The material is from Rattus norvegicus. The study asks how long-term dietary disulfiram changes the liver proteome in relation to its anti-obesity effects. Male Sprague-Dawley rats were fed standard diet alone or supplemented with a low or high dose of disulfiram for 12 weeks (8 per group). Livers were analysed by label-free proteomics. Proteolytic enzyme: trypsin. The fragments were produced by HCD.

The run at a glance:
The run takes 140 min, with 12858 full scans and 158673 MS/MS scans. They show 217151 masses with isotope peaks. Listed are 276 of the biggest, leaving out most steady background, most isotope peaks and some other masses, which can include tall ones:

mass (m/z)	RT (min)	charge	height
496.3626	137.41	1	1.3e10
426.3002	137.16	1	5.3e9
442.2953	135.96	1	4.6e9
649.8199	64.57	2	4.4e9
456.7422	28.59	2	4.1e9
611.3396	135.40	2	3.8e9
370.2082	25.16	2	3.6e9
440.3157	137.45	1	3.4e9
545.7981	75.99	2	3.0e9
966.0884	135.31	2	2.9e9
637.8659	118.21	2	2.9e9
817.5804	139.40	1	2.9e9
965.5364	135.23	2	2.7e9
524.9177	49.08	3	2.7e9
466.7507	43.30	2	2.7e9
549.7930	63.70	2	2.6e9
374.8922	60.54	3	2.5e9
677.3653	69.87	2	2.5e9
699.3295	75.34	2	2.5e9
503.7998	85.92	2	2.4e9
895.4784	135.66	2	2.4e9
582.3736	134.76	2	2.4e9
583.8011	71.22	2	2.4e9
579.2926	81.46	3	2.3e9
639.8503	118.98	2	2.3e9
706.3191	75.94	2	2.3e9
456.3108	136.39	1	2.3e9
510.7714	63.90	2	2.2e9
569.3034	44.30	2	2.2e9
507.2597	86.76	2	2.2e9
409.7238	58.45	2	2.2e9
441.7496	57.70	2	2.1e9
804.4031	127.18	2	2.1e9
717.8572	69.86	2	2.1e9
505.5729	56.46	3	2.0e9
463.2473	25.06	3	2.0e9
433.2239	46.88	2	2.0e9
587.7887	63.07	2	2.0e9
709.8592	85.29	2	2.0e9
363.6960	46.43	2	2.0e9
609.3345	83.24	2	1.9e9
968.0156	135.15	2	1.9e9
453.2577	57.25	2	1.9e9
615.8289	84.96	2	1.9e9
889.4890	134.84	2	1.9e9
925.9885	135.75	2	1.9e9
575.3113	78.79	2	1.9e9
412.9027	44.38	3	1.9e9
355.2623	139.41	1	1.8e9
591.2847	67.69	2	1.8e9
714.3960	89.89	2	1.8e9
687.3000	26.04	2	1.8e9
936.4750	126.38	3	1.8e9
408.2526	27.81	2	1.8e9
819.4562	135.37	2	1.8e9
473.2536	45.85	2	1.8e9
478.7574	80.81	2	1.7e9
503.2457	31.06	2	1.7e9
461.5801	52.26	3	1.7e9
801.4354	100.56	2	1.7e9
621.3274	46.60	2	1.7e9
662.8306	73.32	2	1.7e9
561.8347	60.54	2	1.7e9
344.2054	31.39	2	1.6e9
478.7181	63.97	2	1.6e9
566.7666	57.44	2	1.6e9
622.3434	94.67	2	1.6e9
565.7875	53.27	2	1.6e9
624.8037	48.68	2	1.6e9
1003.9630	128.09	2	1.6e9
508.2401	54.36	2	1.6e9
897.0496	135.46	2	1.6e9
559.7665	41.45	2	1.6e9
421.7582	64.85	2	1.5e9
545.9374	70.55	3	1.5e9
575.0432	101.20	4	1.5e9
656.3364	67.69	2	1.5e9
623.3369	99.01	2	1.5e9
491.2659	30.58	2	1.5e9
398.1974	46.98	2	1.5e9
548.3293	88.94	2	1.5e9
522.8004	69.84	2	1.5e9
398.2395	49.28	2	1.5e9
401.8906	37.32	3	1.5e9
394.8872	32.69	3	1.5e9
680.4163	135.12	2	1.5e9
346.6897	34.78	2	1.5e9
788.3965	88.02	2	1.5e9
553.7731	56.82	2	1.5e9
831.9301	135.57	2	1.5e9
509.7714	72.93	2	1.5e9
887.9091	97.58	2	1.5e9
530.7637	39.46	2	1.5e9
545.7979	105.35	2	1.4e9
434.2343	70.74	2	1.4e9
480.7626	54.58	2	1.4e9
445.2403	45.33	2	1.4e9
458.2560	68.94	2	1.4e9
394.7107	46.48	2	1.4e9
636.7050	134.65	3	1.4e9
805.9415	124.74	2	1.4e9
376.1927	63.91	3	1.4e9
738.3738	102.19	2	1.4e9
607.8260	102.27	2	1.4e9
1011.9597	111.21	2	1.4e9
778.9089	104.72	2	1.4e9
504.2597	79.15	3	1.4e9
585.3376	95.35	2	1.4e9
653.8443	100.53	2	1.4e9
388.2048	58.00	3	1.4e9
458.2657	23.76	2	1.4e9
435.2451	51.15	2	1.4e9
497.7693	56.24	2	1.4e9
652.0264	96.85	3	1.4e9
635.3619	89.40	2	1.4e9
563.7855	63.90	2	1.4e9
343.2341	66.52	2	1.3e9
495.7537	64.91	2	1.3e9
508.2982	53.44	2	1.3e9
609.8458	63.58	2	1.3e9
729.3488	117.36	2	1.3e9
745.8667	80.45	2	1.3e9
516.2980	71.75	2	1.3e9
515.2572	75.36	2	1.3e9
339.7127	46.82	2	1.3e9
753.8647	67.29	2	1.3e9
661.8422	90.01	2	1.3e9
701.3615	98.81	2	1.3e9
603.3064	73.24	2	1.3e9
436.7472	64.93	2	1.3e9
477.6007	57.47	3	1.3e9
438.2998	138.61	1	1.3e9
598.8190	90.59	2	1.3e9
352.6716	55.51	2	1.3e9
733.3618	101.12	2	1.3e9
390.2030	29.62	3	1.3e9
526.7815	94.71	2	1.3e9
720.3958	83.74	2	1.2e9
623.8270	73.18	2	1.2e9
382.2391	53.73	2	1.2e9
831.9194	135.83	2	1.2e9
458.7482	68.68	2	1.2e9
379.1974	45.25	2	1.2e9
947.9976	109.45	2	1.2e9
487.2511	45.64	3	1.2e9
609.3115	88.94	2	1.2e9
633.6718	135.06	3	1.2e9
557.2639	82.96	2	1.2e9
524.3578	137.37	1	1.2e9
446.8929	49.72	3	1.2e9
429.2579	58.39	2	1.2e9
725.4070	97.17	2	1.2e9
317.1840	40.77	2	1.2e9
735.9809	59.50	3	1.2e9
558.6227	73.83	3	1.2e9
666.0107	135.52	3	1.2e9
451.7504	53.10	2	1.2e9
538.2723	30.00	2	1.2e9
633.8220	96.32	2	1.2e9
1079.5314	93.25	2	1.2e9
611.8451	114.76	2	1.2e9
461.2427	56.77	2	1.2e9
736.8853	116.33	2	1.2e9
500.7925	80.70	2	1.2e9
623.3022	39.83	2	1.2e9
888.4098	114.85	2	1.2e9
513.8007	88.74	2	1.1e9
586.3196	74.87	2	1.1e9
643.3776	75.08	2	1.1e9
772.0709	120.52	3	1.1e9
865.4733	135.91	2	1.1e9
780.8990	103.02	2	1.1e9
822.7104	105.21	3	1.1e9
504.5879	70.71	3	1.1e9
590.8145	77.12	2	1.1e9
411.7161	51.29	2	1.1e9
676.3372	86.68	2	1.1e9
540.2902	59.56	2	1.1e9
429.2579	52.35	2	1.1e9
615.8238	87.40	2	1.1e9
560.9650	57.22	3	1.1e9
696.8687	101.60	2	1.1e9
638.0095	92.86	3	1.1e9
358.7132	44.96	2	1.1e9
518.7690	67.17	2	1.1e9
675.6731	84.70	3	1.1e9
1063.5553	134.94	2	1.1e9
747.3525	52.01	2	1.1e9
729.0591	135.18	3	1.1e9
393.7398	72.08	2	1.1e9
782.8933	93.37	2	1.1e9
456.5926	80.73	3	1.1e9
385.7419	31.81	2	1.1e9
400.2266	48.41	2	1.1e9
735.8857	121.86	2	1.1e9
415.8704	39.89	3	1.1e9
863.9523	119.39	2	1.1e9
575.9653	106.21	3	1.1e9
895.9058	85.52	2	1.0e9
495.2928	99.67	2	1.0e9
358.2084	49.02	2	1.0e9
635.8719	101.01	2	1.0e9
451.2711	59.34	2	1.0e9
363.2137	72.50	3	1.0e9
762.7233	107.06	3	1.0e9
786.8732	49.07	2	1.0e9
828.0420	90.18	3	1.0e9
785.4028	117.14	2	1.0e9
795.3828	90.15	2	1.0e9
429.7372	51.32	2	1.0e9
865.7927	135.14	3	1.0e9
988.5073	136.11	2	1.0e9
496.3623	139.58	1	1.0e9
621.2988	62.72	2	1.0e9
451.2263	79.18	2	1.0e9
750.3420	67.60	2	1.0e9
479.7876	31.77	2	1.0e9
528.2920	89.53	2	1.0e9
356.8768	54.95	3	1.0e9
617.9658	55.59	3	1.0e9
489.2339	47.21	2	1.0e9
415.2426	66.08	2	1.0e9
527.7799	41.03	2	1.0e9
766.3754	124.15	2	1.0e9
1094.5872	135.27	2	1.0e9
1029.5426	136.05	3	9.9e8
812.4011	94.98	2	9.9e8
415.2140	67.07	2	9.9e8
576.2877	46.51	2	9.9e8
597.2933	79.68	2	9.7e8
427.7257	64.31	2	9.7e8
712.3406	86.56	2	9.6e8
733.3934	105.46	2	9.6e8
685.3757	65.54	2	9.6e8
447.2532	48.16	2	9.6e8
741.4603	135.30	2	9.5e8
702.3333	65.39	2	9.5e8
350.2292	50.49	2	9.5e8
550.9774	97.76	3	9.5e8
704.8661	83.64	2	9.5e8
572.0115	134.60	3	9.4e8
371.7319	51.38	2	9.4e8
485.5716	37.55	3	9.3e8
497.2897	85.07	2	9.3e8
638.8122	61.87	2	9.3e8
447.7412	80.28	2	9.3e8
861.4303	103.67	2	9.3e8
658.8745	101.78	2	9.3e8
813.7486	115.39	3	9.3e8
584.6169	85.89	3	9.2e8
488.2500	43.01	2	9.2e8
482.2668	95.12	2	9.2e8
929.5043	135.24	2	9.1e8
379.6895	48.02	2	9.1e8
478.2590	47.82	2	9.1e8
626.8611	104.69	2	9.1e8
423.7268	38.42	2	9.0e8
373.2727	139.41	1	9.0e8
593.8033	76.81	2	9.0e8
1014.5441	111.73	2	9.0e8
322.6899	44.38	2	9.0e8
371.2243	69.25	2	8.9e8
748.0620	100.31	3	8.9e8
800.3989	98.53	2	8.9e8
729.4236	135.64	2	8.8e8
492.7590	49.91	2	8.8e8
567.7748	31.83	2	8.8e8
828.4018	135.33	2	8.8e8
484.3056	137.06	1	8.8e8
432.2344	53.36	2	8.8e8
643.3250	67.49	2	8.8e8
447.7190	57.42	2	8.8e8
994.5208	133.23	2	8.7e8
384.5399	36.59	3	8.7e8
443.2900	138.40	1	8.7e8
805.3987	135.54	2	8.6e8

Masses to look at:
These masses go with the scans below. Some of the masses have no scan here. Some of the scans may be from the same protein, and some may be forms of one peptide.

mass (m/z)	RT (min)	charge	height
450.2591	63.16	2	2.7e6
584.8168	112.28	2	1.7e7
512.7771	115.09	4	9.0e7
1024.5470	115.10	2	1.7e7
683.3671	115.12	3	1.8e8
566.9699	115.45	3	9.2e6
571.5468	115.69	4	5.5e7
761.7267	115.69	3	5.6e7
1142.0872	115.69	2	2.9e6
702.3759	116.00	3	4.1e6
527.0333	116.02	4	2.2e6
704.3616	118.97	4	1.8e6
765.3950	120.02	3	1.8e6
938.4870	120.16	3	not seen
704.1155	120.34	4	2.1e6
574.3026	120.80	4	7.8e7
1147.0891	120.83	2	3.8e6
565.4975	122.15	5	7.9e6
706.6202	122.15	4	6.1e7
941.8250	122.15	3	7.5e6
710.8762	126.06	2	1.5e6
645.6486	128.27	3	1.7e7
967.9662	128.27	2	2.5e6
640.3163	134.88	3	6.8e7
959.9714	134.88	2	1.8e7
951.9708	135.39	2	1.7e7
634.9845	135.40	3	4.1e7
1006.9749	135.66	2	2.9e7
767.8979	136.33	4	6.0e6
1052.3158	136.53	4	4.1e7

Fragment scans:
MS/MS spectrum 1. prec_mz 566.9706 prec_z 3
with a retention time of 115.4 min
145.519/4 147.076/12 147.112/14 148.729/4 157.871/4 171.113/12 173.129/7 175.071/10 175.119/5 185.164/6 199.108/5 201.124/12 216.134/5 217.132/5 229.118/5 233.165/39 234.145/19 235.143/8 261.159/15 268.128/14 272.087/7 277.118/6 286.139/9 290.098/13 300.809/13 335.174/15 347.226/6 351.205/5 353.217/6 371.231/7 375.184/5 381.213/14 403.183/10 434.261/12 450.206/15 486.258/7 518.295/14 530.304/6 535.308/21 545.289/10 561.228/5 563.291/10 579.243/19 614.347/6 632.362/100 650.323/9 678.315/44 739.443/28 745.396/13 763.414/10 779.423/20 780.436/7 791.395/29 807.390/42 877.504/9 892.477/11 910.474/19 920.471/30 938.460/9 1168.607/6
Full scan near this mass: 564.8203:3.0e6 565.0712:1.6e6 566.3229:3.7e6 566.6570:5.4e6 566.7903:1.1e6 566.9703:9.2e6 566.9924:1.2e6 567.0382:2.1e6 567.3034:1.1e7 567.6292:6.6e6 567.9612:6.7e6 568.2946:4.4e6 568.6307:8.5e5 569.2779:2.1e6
Leading candidate: SSDLKFEIFPTSISK (high, 99%)
Annotation: 632.362 is y6, 807.390 is b7, 233.165 is internal IF-CO, 920.471 is b8, 535.308 is y5, 779.423 is y7, 234.145 is y2, 261.159 is internal IF, 268.128 is internal PTS-H2O, 147.112 is y1, 381.213 is y7-H2O(2+), 518.295 is internal LKFE, 290.098 is b3, 171.113 is internal PT-CO, 201.124 is internal SI, 434.261 is y4, 147.076 is a2, 892.477 is a8, 403.183 is b4, 175.071 is b2, 286.139 is internal PTS, 486.258 is internal PTSIS, 173.129 is internal SI-CO, 272.087 is b3-H2O, 347.226 is y3, 614.347 is y6-H2O, 277.118 is internal FE, 199.108 is internal PT, 216.134 is y2-H2O, 375.184 is a4, 229.118 is internal DL

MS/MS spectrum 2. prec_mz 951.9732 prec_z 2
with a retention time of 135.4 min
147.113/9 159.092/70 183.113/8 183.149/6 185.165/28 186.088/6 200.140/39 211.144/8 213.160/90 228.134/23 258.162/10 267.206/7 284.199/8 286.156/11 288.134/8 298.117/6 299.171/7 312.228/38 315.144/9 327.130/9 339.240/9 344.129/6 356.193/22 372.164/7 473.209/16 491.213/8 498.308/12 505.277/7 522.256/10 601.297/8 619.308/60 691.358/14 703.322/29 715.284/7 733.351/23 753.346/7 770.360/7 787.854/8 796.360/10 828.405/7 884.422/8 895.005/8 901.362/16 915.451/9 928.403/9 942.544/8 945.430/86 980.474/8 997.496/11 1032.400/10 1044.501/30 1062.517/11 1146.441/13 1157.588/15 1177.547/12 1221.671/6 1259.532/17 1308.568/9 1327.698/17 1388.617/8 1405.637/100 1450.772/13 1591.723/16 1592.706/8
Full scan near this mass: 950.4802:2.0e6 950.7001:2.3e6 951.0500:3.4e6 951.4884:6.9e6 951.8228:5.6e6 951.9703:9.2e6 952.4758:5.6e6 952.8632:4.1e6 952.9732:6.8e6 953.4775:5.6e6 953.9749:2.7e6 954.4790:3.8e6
Leading candidate: VLVWPMDFSHWMNIK (high, 99%)
Annotation: 1405.637 is y11, 213.160 is b2, 159.092 is Imm-W, 200.140 is internal NI-CO, 312.228 is b3, 1044.501 is y8-H2O, 703.322 is y11(2+), 185.165 is a2, 228.134 is internal NI, 1591.723 is y12, 691.358 is y5, 1177.547 is y9, 498.308 is b4, 286.156 is internal VW, 1062.517 is y8, 796.360 is y12(2+), 258.162 is internal VW-CO, 915.451 is y7, 147.113 is y1, 1388.617 is y11-NH3, 787.854 is y12-NH3(2+), 505.277 is y4, 715.284 is internal PMDFSH, 372.164 is internal FSH, 344.129 is internal PMD

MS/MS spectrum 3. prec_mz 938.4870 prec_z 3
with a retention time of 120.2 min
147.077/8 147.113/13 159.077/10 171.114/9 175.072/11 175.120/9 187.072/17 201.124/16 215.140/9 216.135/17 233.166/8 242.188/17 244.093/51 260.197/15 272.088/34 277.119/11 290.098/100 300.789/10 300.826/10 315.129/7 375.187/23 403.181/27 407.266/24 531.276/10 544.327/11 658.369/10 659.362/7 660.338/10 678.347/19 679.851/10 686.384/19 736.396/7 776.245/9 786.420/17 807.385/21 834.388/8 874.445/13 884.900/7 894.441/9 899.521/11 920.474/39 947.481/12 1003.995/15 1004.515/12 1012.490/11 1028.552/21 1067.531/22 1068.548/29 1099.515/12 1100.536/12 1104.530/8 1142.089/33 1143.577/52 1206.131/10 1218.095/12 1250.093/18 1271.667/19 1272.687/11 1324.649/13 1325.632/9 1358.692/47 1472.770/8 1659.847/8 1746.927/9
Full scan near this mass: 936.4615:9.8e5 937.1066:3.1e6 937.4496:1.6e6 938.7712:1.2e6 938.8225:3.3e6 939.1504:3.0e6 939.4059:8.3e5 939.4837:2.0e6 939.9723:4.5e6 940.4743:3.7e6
Leading candidate: SSDLKFEIFSTSISKDELQNHFIK (high, 99%)
Annotation: 290.098 is b3, 1143.577 is y9, 1358.692 is y11, 920.474 is b8, 272.088 is b3-H2O, 1142.089 is y19(2+), 1068.548 is y18(2+), 403.181 is b4, 407.266 is y3, 375.187 is a4, 1067.531 is b9, 807.385 is b7, 1028.552 is y8, 678.347 is b6, 1271.667 is y10, 786.420 is y6, 242.188 is y2-H2O, 216.135 is internal SK, 201.124 is internal SI, 260.197 is y2, 147.113 is y1, 1324.649 is b12-H2O, 947.481 is y16(2+), 175.072 is b2, 277.119 is internal FE, 899.521 is y7, 544.327 is y4, 679.851 is y11(2+), 658.369 is y5, 1206.131 is y20(2+), 531.276 is b5, 660.338 is b6-H2O, 1325.632 is b12-NH3, 1746.927 is y15, 147.077 is a2, 1659.847 is y14, 736.396 is y12(2+)

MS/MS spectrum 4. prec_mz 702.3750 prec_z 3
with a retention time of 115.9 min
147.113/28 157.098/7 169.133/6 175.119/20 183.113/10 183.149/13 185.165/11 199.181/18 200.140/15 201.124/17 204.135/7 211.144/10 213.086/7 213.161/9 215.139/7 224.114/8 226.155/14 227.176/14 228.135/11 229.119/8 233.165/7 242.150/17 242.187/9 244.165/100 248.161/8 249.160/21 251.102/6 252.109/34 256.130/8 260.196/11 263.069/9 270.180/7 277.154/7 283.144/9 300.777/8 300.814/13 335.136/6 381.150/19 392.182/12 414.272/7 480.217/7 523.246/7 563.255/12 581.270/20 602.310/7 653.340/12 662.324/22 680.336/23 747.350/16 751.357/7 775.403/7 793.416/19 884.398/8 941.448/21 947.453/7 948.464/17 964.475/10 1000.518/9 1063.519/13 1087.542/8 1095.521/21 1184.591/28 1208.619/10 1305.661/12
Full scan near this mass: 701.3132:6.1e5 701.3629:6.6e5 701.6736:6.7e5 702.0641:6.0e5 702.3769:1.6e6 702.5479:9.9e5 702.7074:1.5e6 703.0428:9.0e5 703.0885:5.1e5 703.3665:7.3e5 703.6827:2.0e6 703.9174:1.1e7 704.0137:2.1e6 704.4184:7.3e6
Leading candidate: [+57.0215]-GHEVTVLKPSAYFFLDPK (low, 60%) or GH[+57.0215]EVTVLKPSAYFFLDPK (very low, 15%)
Annotation for the first candidate: 244.165 is y2, 252.109 is b2, 147.113 is y1, 1184.591 is y10, 680.336 is b6, 662.324 is b6-H2O, 581.270 is b5, 381.150 is b3, 793.416 is b7, 226.155 is y2-H2O, 563.255 is b5-H2O, 1000.518 is y8, 256.130 is internal PSA, 224.114 is a2, 1087.542 is y9, 480.217 is b4, 602.310 is y5-NH3, 775.403 is b7-H2O

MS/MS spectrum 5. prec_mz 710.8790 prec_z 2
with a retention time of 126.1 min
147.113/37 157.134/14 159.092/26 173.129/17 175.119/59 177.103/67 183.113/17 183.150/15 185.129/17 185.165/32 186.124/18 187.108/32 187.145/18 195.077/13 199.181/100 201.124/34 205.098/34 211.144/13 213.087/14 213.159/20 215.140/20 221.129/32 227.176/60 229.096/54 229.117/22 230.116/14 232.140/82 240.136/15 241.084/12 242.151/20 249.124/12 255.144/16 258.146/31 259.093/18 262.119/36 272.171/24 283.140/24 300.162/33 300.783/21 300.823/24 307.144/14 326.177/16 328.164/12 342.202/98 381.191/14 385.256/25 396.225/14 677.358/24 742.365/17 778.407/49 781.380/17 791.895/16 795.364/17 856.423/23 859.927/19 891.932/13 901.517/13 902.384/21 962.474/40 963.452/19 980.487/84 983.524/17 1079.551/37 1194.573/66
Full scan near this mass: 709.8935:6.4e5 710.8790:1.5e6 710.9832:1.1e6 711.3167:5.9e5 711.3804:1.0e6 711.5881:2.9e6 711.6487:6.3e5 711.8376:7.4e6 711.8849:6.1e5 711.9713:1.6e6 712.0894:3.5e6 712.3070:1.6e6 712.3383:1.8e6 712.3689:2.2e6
Leading candidate: LLDVW[+15.9949]TYELPR (fairly high, 90%)
Annotation: 199.181 is a2, 342.202 is b3, 980.487 is y7, 1194.573 is y9, 227.176 is b2, 175.119 is y1, 778.407 is y6, 962.474 is y7-H2O, 1079.551 is y8, 201.124 is internal LD-CO, 159.092 is Imm-W, 385.256 is y3, 677.358 is y5, 272.171 is y2, 229.117 is internal LD, 963.452 is y7-NH3, 255.144 is y2-NH3, 183.150 is internal LP-CO, 381.191 is y6-NH3(2+), 211.144 is internal LP

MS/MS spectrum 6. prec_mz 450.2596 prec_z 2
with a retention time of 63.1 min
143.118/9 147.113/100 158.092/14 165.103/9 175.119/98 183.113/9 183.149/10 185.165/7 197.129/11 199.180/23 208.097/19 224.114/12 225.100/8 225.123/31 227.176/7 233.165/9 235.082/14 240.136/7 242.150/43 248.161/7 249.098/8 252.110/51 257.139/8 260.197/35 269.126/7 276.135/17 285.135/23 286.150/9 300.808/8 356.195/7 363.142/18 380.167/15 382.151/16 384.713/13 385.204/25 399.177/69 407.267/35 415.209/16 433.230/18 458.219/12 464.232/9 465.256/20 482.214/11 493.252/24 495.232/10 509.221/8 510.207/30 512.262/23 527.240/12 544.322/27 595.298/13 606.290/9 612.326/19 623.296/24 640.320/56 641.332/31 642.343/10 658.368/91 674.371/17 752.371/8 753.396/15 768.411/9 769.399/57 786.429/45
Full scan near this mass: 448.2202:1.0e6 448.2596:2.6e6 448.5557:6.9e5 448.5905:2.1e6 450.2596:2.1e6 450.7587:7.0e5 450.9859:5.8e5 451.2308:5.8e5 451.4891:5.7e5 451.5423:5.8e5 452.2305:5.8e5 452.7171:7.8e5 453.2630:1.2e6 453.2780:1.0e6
Compared with scan 3, this peptide measures about 1913.93 Da lighter. Shared peaks include scan 3's y1, y2, y3, y4, y5 and y6.
Leading candidate: LQNHFIK (high, 99%)
Annotation: 147.113 is y1, 658.368 is y5, 399.177 is internal NHF, 769.399 is y6-NH3, 640.320 is b5, 252.110 is internal NH, 786.429 is y6, 242.150 is b2, 260.197 is y2, 407.267 is y3, 225.123 is b2-NH3, 544.322 is y4, 385.204 is y6-NH3(2+), 623.296 is b5-NH3, 493.252 is b4, 285.135 is internal HF, 512.262 is internal NHFI, 465.256 is a4, 612.326 is a5, 380.167 is internal QNH, 224.114 is internal NH-CO, 527.240 is internal QNHF, 257.139 is internal HF-CO, 356.195 is b3

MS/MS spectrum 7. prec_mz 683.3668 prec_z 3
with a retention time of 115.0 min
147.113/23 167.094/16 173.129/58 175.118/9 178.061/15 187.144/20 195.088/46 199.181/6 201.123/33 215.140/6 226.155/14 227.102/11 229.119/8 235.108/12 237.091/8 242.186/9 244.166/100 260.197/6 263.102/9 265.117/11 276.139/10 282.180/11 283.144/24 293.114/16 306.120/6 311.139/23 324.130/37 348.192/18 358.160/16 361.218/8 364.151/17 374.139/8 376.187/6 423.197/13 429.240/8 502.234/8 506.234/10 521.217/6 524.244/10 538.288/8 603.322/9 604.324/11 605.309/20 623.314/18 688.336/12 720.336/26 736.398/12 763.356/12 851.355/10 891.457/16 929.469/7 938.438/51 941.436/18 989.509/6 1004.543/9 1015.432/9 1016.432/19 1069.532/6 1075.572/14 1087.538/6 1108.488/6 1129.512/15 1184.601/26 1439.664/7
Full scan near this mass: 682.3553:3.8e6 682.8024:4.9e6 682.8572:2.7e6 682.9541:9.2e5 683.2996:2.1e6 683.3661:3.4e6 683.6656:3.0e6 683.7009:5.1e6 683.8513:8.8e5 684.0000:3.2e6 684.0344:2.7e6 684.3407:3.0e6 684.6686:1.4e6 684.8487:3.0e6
Leading candidate: GHEVTVLKPSAYFFLDPK (high, 99%)
Annotation: 244.166 is y2, 195.088 is b2, 324.130 is b3, 1184.601 is y10, 147.113 is y1, 605.309 is b6-H2O, 623.314 is b6, 167.094 is a2, 226.155 is y2-H2O, 423.197 is b4, 736.398 is b7, 524.244 is b5, 506.234 is b5-H2O, 929.469 is y7, 1069.532 is y9-H2O, 306.120 is b3-H2O, 376.187 is internal FLD, 1087.538 is y9

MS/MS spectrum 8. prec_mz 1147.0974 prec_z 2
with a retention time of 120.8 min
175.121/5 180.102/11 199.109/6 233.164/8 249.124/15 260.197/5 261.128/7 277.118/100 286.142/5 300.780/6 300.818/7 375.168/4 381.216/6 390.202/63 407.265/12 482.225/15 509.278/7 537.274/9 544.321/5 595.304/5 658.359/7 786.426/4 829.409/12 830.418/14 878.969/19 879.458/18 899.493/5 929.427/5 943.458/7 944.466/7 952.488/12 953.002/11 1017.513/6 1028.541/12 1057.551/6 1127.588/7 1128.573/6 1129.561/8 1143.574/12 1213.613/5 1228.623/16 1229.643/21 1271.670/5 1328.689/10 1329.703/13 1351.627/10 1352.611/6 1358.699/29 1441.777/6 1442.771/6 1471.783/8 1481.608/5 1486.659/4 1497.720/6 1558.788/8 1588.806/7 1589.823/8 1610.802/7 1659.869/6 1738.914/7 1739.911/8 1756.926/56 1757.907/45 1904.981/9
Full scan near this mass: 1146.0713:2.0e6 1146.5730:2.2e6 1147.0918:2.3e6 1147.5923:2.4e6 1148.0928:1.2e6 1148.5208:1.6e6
Compared with scan 6, the neutral mass is about 1393.68 Da heavier. Recurring here: that scan's y2, y3, y4, y5 and y6.
Leading candidate: FEIFPTSISKDELQNHFIK (high, 99%)
Annotation: 277.118 is b2, 390.202 is b3, 1756.926 is y15, 1358.699 is y11, 878.969 is y15(2+), 249.124 is a2, 952.488 is y16(2+), 1143.574 is y9, 1028.541 is y8, 407.265 is y3, 537.274 is b4, 1739.911 is y15-NH3, 1471.783 is y12, 509.278 is a4, 658.359 is y5, 1738.914 is y15-H2O, 199.109 is internal PT, 1659.869 is y14, 1017.513 is b17(2+), 899.493 is y7, 1271.670 is y10, 286.142 is internal PTS, 544.321 is y4, 260.197 is y2, 786.426 is y6

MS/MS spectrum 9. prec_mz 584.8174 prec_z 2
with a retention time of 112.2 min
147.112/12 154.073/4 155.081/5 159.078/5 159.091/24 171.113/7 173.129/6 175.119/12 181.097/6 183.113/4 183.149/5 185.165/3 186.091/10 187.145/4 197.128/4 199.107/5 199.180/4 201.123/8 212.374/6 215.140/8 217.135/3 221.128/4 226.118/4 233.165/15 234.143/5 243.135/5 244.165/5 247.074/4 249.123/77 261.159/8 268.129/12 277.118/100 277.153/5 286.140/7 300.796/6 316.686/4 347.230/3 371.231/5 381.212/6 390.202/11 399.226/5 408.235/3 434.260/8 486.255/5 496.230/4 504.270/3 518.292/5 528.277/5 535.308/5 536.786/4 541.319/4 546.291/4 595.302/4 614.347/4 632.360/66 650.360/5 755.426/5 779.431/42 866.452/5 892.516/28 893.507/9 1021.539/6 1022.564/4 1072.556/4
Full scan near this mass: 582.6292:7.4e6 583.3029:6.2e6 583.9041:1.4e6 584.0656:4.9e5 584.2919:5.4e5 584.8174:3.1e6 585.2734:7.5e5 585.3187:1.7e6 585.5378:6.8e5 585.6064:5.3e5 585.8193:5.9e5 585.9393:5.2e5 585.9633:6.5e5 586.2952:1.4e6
Relative to scan 1, this peptide measures about 530.27 Da lighter. The peaks in common include that scan's y1, y2, y3, y4, y5, y6 and y7. Moved by the same mass: that scan's b7 to 277.118 (b2 here), b8 to 390.202 (b3 here).
Leading candidate: FEIFPTSISK (high, 99%)
Annotation: 277.118 is b2, 249.123 is a2, 632.360 is y6, 779.431 is y7, 892.516 is y8, 233.165 is internal IF-CO, 147.112 is y1, 268.129 is internal PTS-H2O, 390.202 is b3, 201.123 is internal SI, 434.260 is y4, 261.159 is internal IF, 215.140 is internal EI-CO, 286.140 is internal PTS, 171.113 is internal PT-CO, 381.212 is y7-H2O(2+), 173.129 is internal SI-CO, 181.097 is internal PT-H2O, 1021.539 is y9, 234.143 is y2, 199.107 is internal PT, 535.308 is y5, 243.135 is internal EI, 486.255 is internal PTSIS, 399.226 is internal PTSI, 183.113 is internal SI-H2O, 614.347 is y6-H2O, 316.686 is y6(2+), 347.230 is y3

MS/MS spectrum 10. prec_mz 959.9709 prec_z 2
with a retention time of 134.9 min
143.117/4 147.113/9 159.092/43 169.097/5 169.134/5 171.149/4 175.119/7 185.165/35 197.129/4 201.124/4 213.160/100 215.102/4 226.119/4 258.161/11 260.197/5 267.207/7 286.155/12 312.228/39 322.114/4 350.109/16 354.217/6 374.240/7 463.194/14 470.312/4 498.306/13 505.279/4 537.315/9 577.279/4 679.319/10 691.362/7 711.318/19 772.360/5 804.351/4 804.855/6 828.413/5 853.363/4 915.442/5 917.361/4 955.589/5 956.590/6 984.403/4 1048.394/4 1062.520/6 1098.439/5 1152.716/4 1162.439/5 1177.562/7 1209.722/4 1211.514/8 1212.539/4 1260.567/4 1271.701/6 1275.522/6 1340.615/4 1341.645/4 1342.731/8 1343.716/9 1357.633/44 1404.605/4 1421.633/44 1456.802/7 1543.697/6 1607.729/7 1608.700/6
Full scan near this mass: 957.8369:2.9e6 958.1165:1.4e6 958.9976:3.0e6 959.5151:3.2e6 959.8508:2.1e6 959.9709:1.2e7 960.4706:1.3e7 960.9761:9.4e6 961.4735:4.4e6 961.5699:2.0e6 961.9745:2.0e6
Compared with scan 2, this peptide measures about 16.00 Da heavier. The peaks in common include that scan's b3, b4, y1, y4, y5, y7, y8 and y9. Shifted by that mass, divided by the ion's charge: that scan's y11 to 1421.633, y11(2+) to 711.318, y12 to 1607.729, y12(2+) to 804.351.
Leading candidate: VLVWPM[+15.9949]DFSHWMNIK (high, 99%)
Annotation: 213.160 is b2, 1357.633 is y11-CH4SO, 1421.633 is y11, 159.092 is Imm-W, 312.228 is b3, 185.165 is a2, 711.318 is y11(2+), 498.306 is b4, 286.155 is internal VW, 258.161 is internal VW-CO, 679.319 is y11-CH4SO(2+), 147.113 is y1, 1177.562 is y9, 1607.729 is y12, 374.240 is y3, 691.362 is y5, 1062.520 is y8, 804.855 is y12(2+) isotope, 828.413 is y6, 915.442 is y7, 260.197 is y2, 772.360 is y12-CH4SO(2+), 505.279 is y4, 1404.605 is y11-NH3, 804.351 is y12(2+), 470.312 is a4

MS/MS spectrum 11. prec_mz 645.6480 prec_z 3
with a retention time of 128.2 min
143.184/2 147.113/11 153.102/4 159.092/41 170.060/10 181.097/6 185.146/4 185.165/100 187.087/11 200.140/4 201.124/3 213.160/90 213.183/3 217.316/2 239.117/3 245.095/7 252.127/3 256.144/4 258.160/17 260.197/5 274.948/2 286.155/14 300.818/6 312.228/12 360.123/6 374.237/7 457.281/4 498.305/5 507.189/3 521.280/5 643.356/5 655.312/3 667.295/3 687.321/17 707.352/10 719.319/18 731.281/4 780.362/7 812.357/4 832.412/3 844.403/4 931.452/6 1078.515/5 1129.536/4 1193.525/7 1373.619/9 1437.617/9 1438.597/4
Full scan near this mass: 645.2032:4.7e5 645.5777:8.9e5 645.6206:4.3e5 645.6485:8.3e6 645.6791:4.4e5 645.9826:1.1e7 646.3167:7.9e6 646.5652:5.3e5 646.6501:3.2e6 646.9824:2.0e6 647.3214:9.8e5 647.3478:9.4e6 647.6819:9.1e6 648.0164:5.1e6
Against scan 10, the neutral mass is about 15.99 Da heavier. Recurring here: that scan's b2, b3, b4, y1, y2 and y3. Moved by the same mass: scan 10's y4 to 521.280, y5 to 707.352, y6 to 844.403, y7 to 931.452, y8 to 1078.515.
Leading candidate: VLVWPM[+15.9949]DFSHWM[+15.9949]NIK (high, 99%)
Annotation: 185.165 is a2, 213.160 is b2, 159.092 is Imm-W, 719.319 is y11(2+), 687.321 is y11-CH4SO(2+), 258.160 is internal VW-CO, 286.155 is internal VW, 312.228 is b3, 147.113 is y1, 707.352 is y5, 1437.617 is y11, 245.095 is internal PM[+15.9949], 1193.525 is y9, 374.237 is y3, 780.362 is y12-CH4SO(2+), 360.123 is internal PM[+15.9949]D, 931.452 is y7, 498.305 is b4, 643.356 is y5-CH4SO, 521.280 is y4, 260.197 is y2, 1078.515 is y8, 844.403 is y6, 812.357 is y12(2+), 1129.536 is y9-CH4SO, 731.281 is internal PM[+15.9949]DFSH, 507.189 is internal PM[+15.9949]DF

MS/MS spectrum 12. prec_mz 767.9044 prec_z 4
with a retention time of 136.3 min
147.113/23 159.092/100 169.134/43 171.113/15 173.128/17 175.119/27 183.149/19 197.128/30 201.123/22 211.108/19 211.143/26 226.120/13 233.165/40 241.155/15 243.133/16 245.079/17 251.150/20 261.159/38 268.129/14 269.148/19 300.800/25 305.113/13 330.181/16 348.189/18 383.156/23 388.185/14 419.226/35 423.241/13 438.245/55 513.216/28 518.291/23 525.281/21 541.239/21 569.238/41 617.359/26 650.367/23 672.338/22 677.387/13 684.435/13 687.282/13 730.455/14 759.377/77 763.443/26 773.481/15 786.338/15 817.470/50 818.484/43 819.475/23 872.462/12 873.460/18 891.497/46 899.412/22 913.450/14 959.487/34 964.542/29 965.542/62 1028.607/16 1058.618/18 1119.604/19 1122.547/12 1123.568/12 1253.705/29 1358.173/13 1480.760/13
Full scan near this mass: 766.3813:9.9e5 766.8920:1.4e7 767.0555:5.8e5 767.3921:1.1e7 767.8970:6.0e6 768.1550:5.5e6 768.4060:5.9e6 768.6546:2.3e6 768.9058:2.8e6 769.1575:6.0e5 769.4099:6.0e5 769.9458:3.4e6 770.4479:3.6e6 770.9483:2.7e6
Leading candidate: PVASC[+57.0215]GDLIAELLHIPFLYSLSFSPGHK (fairly high, 90%)
Annotation: 759.377 is y7, 438.245 is y4, 169.134 is a2, 959.487 is y9, 197.128 is b2, 147.113 is y1, 672.338 is y6, 525.281 is y5, 348.189 is internal LSF, 330.181 is internal LSF-H2O, 913.450 is b9, 687.282 is b7, 872.462 is y8, 1122.547 is y10

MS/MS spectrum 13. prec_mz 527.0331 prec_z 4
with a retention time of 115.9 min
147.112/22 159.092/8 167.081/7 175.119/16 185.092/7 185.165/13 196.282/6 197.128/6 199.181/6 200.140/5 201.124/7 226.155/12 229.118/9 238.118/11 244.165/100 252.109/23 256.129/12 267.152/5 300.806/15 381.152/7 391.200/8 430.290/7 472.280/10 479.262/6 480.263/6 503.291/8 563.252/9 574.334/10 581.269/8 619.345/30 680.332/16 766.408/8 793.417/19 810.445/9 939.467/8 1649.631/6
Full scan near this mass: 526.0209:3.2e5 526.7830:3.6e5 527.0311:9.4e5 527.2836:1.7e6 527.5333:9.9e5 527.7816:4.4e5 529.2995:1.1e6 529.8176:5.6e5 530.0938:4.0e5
Leading candidate: GH[+57.0215]EVTVLKPSAYFFLDPK (low, 40%) or [+57.0215]-GHEVTVLKPSAYFFLDPK (very low, 35%)
Annotation for the first candidate: 244.165 is y2, 619.345 is y5, 252.109 is b2, 147.112 is y1, 793.417 is b7, 680.332 is b6, 256.129 is internal PSA, 226.155 is y2-H2O, 238.118 is internal PSA-H2O, 472.280 is y4, 229.118 is internal EV, 563.252 is b5-H2O, 581.269 is b5, 766.408 is y6, 201.124 is internal VT, 167.081 is internal PS-H2O, 381.152 is b3, 185.092 is internal PS

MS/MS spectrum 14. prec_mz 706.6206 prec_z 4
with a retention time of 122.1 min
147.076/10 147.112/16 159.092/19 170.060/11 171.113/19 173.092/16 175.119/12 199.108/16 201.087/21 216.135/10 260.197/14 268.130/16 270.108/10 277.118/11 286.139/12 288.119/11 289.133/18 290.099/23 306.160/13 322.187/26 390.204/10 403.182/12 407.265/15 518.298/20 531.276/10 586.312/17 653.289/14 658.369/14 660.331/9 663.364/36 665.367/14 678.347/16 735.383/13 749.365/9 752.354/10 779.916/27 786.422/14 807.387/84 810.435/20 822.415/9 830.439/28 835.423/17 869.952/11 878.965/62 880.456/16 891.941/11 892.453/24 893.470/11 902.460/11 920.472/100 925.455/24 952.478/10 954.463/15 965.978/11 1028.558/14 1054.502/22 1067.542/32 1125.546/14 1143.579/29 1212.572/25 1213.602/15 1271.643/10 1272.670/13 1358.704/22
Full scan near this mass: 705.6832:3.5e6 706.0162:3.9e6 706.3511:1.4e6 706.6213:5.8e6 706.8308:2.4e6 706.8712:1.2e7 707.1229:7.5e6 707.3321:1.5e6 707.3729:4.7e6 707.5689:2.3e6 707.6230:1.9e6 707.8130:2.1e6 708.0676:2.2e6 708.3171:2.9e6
Relative to scan 8, the neutral mass is about 530.27 Da heavier. The peaks in common include scan 8's y2, y3, y5, y6, y8, y9, y11 and y15(2+). Shifted by that mass: that scan's b2 to 807.387 (b7 here), b3 to 920.472 (b8 here), b4 to 1067.542 (b9 here).
Leading candidate: SSDLKFEIFPTSISKDELQNHFIK (high, 99%)
Annotation: 920.472 is b8, 807.387 is b7, 878.965 is y15(2+), 1067.542 is b9, 1143.579 is y9, 830.439 is y14(2+), 779.916 is y13(2+), 290.099 is b3, 1358.704 is y11, 518.298 is internal LKFE, 171.113 is internal PT-CO, 586.312 is y15(3+), 147.112 is y1, 678.347 is b6, 268.130 is internal PTS-H2O, 199.108 is internal PT, 954.463 is b17-NH3(2+), 407.265 is y3, 658.369 is y5, 260.197 is y2, 786.422 is y6, 1028.558 is y8, 403.182 is b4, 286.139 is internal PTS, 902.460 is b8-H2O, 869.952 is y15-H2O(2+), 277.118 is internal FE, 531.276 is b5, 147.076 is a2, 216.135 is internal SK, 390.204 is internal FEI, 660.331 is b6-H2O
Looks chimeric with: AESAEDFPMLFR (2+, m/z 706.83): 175.119 is y1, 201.087 is b2, 288.119 is b3, 322.187 is y2, 663.364 is y5, 810.435 is y6, 925.455 is y7, 1054.502 is y8, 1125.546 is y9, 1212.572 is y10

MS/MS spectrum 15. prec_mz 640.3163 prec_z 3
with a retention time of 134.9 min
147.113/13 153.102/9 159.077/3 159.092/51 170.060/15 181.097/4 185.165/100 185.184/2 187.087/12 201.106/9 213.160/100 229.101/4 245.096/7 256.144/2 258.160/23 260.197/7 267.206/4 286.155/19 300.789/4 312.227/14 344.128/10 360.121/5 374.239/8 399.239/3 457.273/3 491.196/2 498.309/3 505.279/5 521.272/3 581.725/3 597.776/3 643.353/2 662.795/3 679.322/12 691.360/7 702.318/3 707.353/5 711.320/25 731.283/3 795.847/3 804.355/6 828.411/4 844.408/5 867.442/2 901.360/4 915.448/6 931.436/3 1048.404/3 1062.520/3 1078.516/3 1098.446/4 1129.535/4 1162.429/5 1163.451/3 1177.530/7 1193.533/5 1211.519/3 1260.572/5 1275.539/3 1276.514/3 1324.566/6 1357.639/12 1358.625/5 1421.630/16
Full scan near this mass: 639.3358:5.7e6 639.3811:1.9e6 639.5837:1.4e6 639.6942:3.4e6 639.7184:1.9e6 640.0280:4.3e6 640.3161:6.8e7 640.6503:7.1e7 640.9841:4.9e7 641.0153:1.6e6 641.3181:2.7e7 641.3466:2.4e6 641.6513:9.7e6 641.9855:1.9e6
Same neutral mass as scan 10, at another charge and at about the same time. Shared peaks include scan 10's y4, y5, y6, y7, y8, y11, y11(2+) and y12(2+).
Leading candidate: VLVWPM[+15.9949]DFSHWMNIK (medium, 80%) or VLVWPMDFSHWM[+15.9949]NIK (very low, 20%)
Annotation for the first candidate: 213.160 is b2, 185.165 is a2, 159.092 is Imm-W, 711.320 is y11(2+), 258.160 is internal VW-CO, 286.155 is internal VW, 1421.630 is y11, 312.227 is b3, 147.113 is y1, 679.322 is y11-CH4SO(2+), 1357.639 is y11-CH4SO, 374.239 is y3, 691.360 is y5, 260.197 is y2, 245.096 is internal PM[+15.9949], 804.355 is y12(2+), 915.448 is y7, 360.121 is internal PM[+15.9949]D, 505.279 is y4, 828.411 is y6, 498.309 is b4, 1062.520 is y8, 731.283 is internal PM[+15.9949]DFSH, 795.847 is y12-NH3(2+), 702.318 is y11-H2O(2+), 662.795 is y10(2+), 399.239 is internal LVW

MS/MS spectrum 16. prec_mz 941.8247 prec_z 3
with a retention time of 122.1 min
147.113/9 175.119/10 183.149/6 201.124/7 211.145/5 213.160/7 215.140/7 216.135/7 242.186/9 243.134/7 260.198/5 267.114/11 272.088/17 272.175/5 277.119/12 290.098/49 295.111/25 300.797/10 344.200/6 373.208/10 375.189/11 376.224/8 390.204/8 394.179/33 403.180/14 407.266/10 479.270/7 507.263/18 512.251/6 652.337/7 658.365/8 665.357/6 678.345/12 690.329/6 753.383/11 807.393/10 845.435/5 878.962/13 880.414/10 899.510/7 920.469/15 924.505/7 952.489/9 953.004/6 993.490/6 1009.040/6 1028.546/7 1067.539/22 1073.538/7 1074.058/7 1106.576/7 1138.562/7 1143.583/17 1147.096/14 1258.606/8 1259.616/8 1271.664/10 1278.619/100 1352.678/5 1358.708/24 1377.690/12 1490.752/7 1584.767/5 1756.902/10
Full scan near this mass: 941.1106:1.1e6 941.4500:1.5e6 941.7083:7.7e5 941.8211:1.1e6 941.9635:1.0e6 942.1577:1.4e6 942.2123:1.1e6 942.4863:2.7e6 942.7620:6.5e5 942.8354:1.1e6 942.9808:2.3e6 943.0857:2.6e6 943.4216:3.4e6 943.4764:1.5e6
The same neutral mass as scan 14, at another charge and at about the same time. The peaks in common include that scan's y1, y2, y3, y5, y8, y9, y11 and y15(2+).
Leading candidate: SSDLKFEIFPTSISKDELQNHFIK (high, 99%)
Annotation: 290.098 is b3, 1358.708 is y11, 1067.539 is b9, 1143.583 is y9, 272.088 is b3-H2O, 920.469 is b8, 1147.096 is y19(2+), 403.180 is b4, 878.962 is y15(2+), 678.345 is b6, 375.189 is a4, 807.393 is b7, 407.266 is y3, 1271.664 is y10, 1756.902 is y15, 952.489 is y16(2+), 242.186 is y2-H2O, 147.113 is y1, 658.365 is y5, 390.204 is internal FEI, 1028.546 is y8, 899.510 is y7, 1009.040 is y17(2+), 260.198 is y2, 1352.678 is b12

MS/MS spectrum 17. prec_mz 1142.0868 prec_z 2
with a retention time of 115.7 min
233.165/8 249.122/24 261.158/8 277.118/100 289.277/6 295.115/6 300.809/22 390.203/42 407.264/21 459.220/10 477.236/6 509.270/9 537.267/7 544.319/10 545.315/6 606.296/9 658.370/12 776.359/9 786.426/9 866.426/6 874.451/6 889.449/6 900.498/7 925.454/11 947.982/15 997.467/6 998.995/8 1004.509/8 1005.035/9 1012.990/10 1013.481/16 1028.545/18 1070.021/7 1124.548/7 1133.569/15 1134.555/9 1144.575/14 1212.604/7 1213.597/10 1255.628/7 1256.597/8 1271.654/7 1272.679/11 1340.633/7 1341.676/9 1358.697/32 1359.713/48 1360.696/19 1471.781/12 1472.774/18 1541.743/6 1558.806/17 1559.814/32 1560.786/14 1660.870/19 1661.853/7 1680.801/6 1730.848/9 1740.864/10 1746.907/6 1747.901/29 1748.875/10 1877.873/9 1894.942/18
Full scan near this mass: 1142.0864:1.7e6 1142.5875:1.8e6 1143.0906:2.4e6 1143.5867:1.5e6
Against scan 3, this peptide measures about 530.28 Da lighter. Shared peaks include scan 3's y3, y4, y5, y6, y8, y10, y11 and y15. Moved by the same mass: that scan's b8 to 390.203 (b3 here).
Leading candidate: FEIFSTSISKDELQNHFIK (high, 99%)
Annotation: 277.118 is b2, 390.203 is b3, 1358.697 is y11, 249.122 is a2, 407.264 is y3, 1472.774 is y12 isotope, 1028.545 is y8, 1558.806 is y13, 1133.569 is precursor-NH3(2+), 658.370 is y5, 1471.781 is y12, 925.454 is b8, 544.319 is y4, 786.426 is y6, 509.270 is a4, 606.296 is b5-H2O, 1341.676 is y11-NH3, 261.158 is internal IF, 233.165 is internal IF-CO, 1271.654 is y10, 537.267 is b4, 1255.628 is b11, 1746.907 is y15

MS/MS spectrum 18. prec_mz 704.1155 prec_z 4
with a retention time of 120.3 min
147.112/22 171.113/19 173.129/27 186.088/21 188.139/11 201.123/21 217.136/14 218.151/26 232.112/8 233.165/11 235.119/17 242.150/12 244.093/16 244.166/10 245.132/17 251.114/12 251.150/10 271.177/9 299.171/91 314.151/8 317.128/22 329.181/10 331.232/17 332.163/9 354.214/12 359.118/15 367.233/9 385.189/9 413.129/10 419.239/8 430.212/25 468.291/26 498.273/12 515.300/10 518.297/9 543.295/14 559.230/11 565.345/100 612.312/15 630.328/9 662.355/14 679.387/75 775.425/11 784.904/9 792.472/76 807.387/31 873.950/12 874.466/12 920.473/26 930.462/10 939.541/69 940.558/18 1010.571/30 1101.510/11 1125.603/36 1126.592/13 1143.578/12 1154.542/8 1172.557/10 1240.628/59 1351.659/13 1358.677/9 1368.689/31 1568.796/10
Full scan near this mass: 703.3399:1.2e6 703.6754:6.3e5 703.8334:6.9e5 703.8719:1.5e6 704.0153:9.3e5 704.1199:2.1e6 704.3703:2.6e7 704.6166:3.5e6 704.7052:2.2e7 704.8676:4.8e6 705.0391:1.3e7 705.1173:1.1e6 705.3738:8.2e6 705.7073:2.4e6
The same neutral mass as scan 3, in a different charge state and at about the same time. Recurring here: scan 3's b7, b8, y1 and y9.
Leading candidate: SSDLKFEIFSTSISKDELQNHFIK (low, 60%)
Annotation: 807.387 is b7, 920.473 is b8, 147.112 is y1, 1143.578 is y9, 873.950 is y15(2+)

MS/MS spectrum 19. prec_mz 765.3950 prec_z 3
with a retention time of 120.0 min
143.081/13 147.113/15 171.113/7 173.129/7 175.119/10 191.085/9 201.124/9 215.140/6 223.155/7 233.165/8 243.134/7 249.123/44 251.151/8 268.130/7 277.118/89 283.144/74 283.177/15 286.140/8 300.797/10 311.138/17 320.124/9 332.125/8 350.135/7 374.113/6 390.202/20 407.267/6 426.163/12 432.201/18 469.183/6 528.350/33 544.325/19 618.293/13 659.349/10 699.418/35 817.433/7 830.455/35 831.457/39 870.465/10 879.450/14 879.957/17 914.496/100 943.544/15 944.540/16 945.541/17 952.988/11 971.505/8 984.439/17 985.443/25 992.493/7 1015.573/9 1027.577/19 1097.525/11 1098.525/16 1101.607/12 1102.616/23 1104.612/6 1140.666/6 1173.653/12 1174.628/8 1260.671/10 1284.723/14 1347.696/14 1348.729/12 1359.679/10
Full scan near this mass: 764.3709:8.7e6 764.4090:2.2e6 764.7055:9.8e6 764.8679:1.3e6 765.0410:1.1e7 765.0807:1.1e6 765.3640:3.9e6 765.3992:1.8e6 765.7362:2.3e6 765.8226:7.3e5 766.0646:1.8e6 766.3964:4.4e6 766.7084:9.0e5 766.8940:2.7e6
Relative to scan 8, the neutral mass is about 0.98 Da heavier. Recurring here: that scan's b2, b3, y3 and y4. Shifted by that mass, divided by the ion's charge: scan 8's y5 to 659.349, y11 to 1359.679, y15(2+) to 879.450, y16(2+) to 952.988.
Leading candidate: FEIFPTSISKDELQN[+0.9840]HFIK (fairly high, 90%)
Annotation: 277.118 is b2, 249.123 is a2, 390.202 is b3, 544.325 is y4, 879.957 is y15(2+) isotope, 147.113 is y1, 879.450 is y15(2+), 952.988 is y16(2+), 659.349 is y5, 870.465 is y15-H2O(2+), 1359.679 is y11, 286.140 is internal PTS, 268.130 is internal PTS-H2O, 407.267 is y3

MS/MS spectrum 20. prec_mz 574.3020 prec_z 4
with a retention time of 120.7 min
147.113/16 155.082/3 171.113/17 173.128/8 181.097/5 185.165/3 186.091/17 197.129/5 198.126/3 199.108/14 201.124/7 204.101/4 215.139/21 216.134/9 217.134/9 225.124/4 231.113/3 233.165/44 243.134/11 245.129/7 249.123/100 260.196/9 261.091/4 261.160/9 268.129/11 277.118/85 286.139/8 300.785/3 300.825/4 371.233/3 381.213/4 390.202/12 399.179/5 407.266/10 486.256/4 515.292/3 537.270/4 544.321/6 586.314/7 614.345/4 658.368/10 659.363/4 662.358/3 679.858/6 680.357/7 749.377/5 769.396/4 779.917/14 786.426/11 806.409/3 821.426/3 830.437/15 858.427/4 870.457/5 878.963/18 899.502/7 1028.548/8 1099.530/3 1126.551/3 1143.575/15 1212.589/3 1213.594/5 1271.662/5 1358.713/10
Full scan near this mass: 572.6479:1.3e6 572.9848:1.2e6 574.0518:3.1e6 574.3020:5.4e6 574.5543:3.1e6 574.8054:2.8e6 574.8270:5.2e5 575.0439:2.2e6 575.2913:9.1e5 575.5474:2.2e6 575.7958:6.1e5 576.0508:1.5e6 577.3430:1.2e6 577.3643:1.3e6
Leading candidate: FEIFPTSISKDELQNHFIK via the M+1 peak (high, 99%)
Annotation: 249.123 is a2, 277.118 is b2, 233.165 is internal IF-CO, 215.139 is internal EI-CO, 878.963 is y15(2+), 171.113 is internal PT-CO, 147.113 is y1, 830.437 is y14(2+), 1143.575 is y9, 199.108 is internal PT, 779.917 is y13(2+), 390.202 is b3, 786.426 is y6, 243.134 is internal EI, 268.129 is internal PTS-H2O, 658.368 is y5, 1358.713 is y11, 407.266 is y3, 260.196 is y2, 217.134 is internal FP-CO, 261.160 is internal IF, 216.134 is internal SK, 173.128 is internal SI-CO, 286.139 is internal PTS, 1028.548 is y8, 201.124 is internal SI, 245.129 is internal FP, 586.314 is y15(3+), 680.357 is y11(2+) isotope, 899.502 is y7, 679.858 is y11(2+), 544.321 is y4, 181.097 is internal PT-H2O, 1271.662 is y10, 870.457 is y15-NH3(2+), 399.179 is internal NHF, 225.124 is internal EI-H2O, 769.396 is y6-NH3, 486.256 is internal KDEL, 537.270 is b4, 821.426 is y14-H2O(2+), 1126.551 is y9-NH3

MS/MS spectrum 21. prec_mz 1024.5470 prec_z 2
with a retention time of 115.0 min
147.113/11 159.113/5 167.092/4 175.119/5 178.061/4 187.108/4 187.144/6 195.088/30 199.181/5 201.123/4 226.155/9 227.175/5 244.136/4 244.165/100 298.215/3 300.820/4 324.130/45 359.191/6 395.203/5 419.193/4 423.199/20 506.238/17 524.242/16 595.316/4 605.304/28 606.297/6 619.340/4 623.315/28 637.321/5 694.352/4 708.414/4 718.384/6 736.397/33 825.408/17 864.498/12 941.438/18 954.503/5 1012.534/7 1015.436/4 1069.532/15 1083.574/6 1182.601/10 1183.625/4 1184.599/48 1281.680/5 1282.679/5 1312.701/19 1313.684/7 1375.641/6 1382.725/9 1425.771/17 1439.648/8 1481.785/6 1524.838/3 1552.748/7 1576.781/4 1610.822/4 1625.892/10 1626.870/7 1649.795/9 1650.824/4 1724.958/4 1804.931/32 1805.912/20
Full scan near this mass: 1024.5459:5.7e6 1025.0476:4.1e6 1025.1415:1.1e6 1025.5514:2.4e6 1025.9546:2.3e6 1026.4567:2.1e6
Same neutral mass as scan 7, in a different charge state and at about the same time. Shared peaks include that scan's b3, b4, b5, b6, b7, y1, y2 and y10.
Leading candidate: GHEVTVLKPSAYFFLDPK (high, 99%)
Annotation: 244.165 is y2, 1184.599 is y10, 324.130 is b3, 736.397 is b7, 1804.931 is b16, 195.088 is b2, 605.304 is b6-H2O, 623.315 is b6, 423.199 is b4, 1312.701 is y11, 506.238 is b5-H2O, 1425.771 is y12, 524.242 is b5, 1069.532 is y9-H2O, 864.498 is b8, 147.113 is y1, 1625.892 is y14, 226.155 is y2-H2O, 359.191 is y3, 718.384 is b7-H2O, 1282.679 is b12, 395.203 is a4, 167.092 is a2, 201.123 is internal VT, 619.340 is y5, 595.316 is a6, 1724.958 is y15, 419.193 is internal PSAY, 1524.838 is y13

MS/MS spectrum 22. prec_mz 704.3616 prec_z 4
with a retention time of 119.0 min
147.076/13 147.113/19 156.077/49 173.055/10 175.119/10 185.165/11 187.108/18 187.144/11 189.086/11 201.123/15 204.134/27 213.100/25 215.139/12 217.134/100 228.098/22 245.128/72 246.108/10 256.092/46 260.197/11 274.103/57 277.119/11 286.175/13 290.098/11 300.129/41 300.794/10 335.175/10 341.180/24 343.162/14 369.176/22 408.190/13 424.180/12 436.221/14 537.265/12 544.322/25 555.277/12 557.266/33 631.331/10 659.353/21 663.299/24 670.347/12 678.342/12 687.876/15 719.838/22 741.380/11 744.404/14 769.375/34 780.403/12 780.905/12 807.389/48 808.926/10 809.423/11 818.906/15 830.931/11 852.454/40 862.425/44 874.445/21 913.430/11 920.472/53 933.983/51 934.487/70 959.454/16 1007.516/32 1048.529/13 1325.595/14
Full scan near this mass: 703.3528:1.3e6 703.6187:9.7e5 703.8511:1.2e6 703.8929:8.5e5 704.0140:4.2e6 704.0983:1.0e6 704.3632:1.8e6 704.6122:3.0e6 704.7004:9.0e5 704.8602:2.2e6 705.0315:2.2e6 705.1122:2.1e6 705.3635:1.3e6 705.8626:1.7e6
Compared with scan 3, this peptide measures about 0.98 Da heavier. Recurring here: scan 3's b3, b6, b7, b8, y1, y2 and y4. Moved by the same mass: scan 3's y5 to 659.353.
Leading candidate: SSDLKFEIFSTSISKDELQN[+0.9840]HFIK (fairly high, 95%)
Annotation: 920.472 is b8, 807.389 is b7, 204.134 is y3(2+), 544.322 is y4, 659.353 is y5, 874.445 is y15(2+), 147.113 is y1, 147.076 is a2, 780.905 is y13(2+) isotope, 780.403 is y13(2+), 678.342 is b6, 830.931 is y14(2+), 290.098 is b3, 260.197 is y2

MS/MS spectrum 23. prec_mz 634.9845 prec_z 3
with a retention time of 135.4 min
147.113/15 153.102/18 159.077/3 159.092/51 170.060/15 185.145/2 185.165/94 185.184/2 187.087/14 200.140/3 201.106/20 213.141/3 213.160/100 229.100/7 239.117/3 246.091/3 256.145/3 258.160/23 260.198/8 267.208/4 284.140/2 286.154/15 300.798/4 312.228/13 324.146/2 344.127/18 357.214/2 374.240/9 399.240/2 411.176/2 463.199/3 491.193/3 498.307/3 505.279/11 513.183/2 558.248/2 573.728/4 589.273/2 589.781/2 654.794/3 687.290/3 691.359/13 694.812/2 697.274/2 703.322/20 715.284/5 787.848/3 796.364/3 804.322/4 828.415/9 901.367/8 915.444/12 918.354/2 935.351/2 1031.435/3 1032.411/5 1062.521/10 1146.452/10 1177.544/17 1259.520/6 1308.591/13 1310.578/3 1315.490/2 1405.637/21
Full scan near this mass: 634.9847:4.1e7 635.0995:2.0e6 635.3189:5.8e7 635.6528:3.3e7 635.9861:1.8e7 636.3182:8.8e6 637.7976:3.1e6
Same neutral mass as scan 2, at another charge and at about the same time. The peaks in common include scan 2's y4, y5, y7, y8, y9, y11, y11(2+) and y12(2+).
Leading candidate: VLVWPMDFSHWMNIK (high, 99%)
Annotation: 213.160 is b2, 185.165 is a2, 159.092 is Imm-W, 258.160 is internal VW-CO, 1405.637 is y11, 201.106 is internal PM-CO, 703.322 is y11(2+), 344.127 is internal PMD, 1177.544 is y9, 147.113 is y1, 286.154 is internal VW, 691.359 is y5, 1308.591 is y10, 312.228 is b3, 915.444 is y7, 505.279 is y4, 1062.521 is y8, 374.240 is y3, 828.415 is y6, 260.198 is y2, 229.100 is internal PM, 715.284 is internal PMDFSH, 654.794 is y10(2+), 256.145 is internal WP-CO, 498.307 is b4, 787.848 is y12-NH3(2+), 796.364 is y12(2+), 491.193 is internal PMDF, 246.091 is internal MN, 284.140 is internal WP, 324.146 is internal HW, 558.248 is internal FSHW, 589.273 is y9(2+), 357.214 is y3-NH3, 399.240 is internal LVW, 694.812 is y11-NH3(2+), 411.176 is internal SHW

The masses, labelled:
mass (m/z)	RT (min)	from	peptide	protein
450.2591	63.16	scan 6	LQNHFIK	Ugt2b
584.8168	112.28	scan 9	FEIFPTSISK	a variant or close relative of Ugt2b
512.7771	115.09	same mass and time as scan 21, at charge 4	GHEVTVLKPSAYFFLDPK	Ugt2b
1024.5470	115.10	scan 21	GHEVTVLKPSAYFFLDPK	Ugt2b
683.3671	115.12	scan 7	GHEVTVLKPSAYFFLDPK	Ugt2b
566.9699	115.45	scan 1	SSDLKFEIFPTSISK	a variant or close relative of Ugt2b
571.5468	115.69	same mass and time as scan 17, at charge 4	FEIFSTSISKDELQNHFIK	Ugt2b
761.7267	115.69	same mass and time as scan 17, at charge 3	FEIFSTSISKDELQNHFIK	Ugt2b
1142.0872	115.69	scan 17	FEIFSTSISKDELQNHFIK	Ugt2b
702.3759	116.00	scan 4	[+57.0215]-GHEVTVLKPSAYFFLDPK (uncertain)	Ugt2b, if the peptide is right
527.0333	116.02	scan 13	GH[+57.0215]EVTVLKPSAYFFLDPK (only a guess)	Ugt2b, if the peptide is right
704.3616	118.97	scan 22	SSDLKFEIFSTSISKDELQN[+0.9840]HFIK	Ugt2b
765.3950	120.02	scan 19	FEIFPTSISKDELQN[+0.9840]HFIK	a variant or close relative of Ugt2b
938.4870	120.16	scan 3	SSDLKFEIFSTSISKDELQNHFIK	Ugt2b
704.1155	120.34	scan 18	SSDLKFEIFSTSISKDELQNHFIK (uncertain)	Ugt2b, if the peptide is right
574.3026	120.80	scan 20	FEIFPTSISKDELQNHFIK via the M+1 peak	a variant or close relative of Ugt2b
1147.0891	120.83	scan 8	FEIFPTSISKDELQNHFIK	a variant or close relative of Ugt2b
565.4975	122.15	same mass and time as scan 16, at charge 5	SSDLKFEIFPTSISKDELQNHFIK	a variant or close relative of Ugt2b
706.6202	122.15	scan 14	SSDLKFEIFPTSISKDELQNHFIK	a variant or close relative of Ugt2b
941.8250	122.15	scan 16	SSDLKFEIFPTSISKDELQNHFIK	a variant or close relative of Ugt2b
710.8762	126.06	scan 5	LLDVW[+15.9949]TYELPR	Ugt2b
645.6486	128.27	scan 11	VLVWPM[+15.9949]DFSHWM[+15.9949]NIK	Ugt2b
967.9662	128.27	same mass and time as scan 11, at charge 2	VLVWPM[+15.9949]DFSHWM[+15.9949]NIK	Ugt2b
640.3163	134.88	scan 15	VLVWPM[+15.9949]DFSHWMNIK (site uncertain)	Ugt2b
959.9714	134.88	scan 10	VLVWPM[+15.9949]DFSHWMNIK	Ugt2b
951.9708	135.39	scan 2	VLVWPMDFSHWMNIK	Ugt2b
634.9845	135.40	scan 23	VLVWPMDFSHWMNIK	Ugt2b
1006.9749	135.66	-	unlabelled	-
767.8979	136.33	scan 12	PVASC[+57.0215]GDLIAELLHIPFLYSLSFSPGHK	Ugt2b
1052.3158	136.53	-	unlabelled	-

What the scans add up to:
- Scans 1, 2, 3, 5, 6, 7, 8, 9, 10, 11, 12, 14, 15, 16, 17, 19, 20, 21, 22 and 23: 11 peptides of UDP-glucuronosyltransferase 2B2 (Ugt2b, P08541) or of its close relatives. Scans 4, 13 and 18 may belong here too.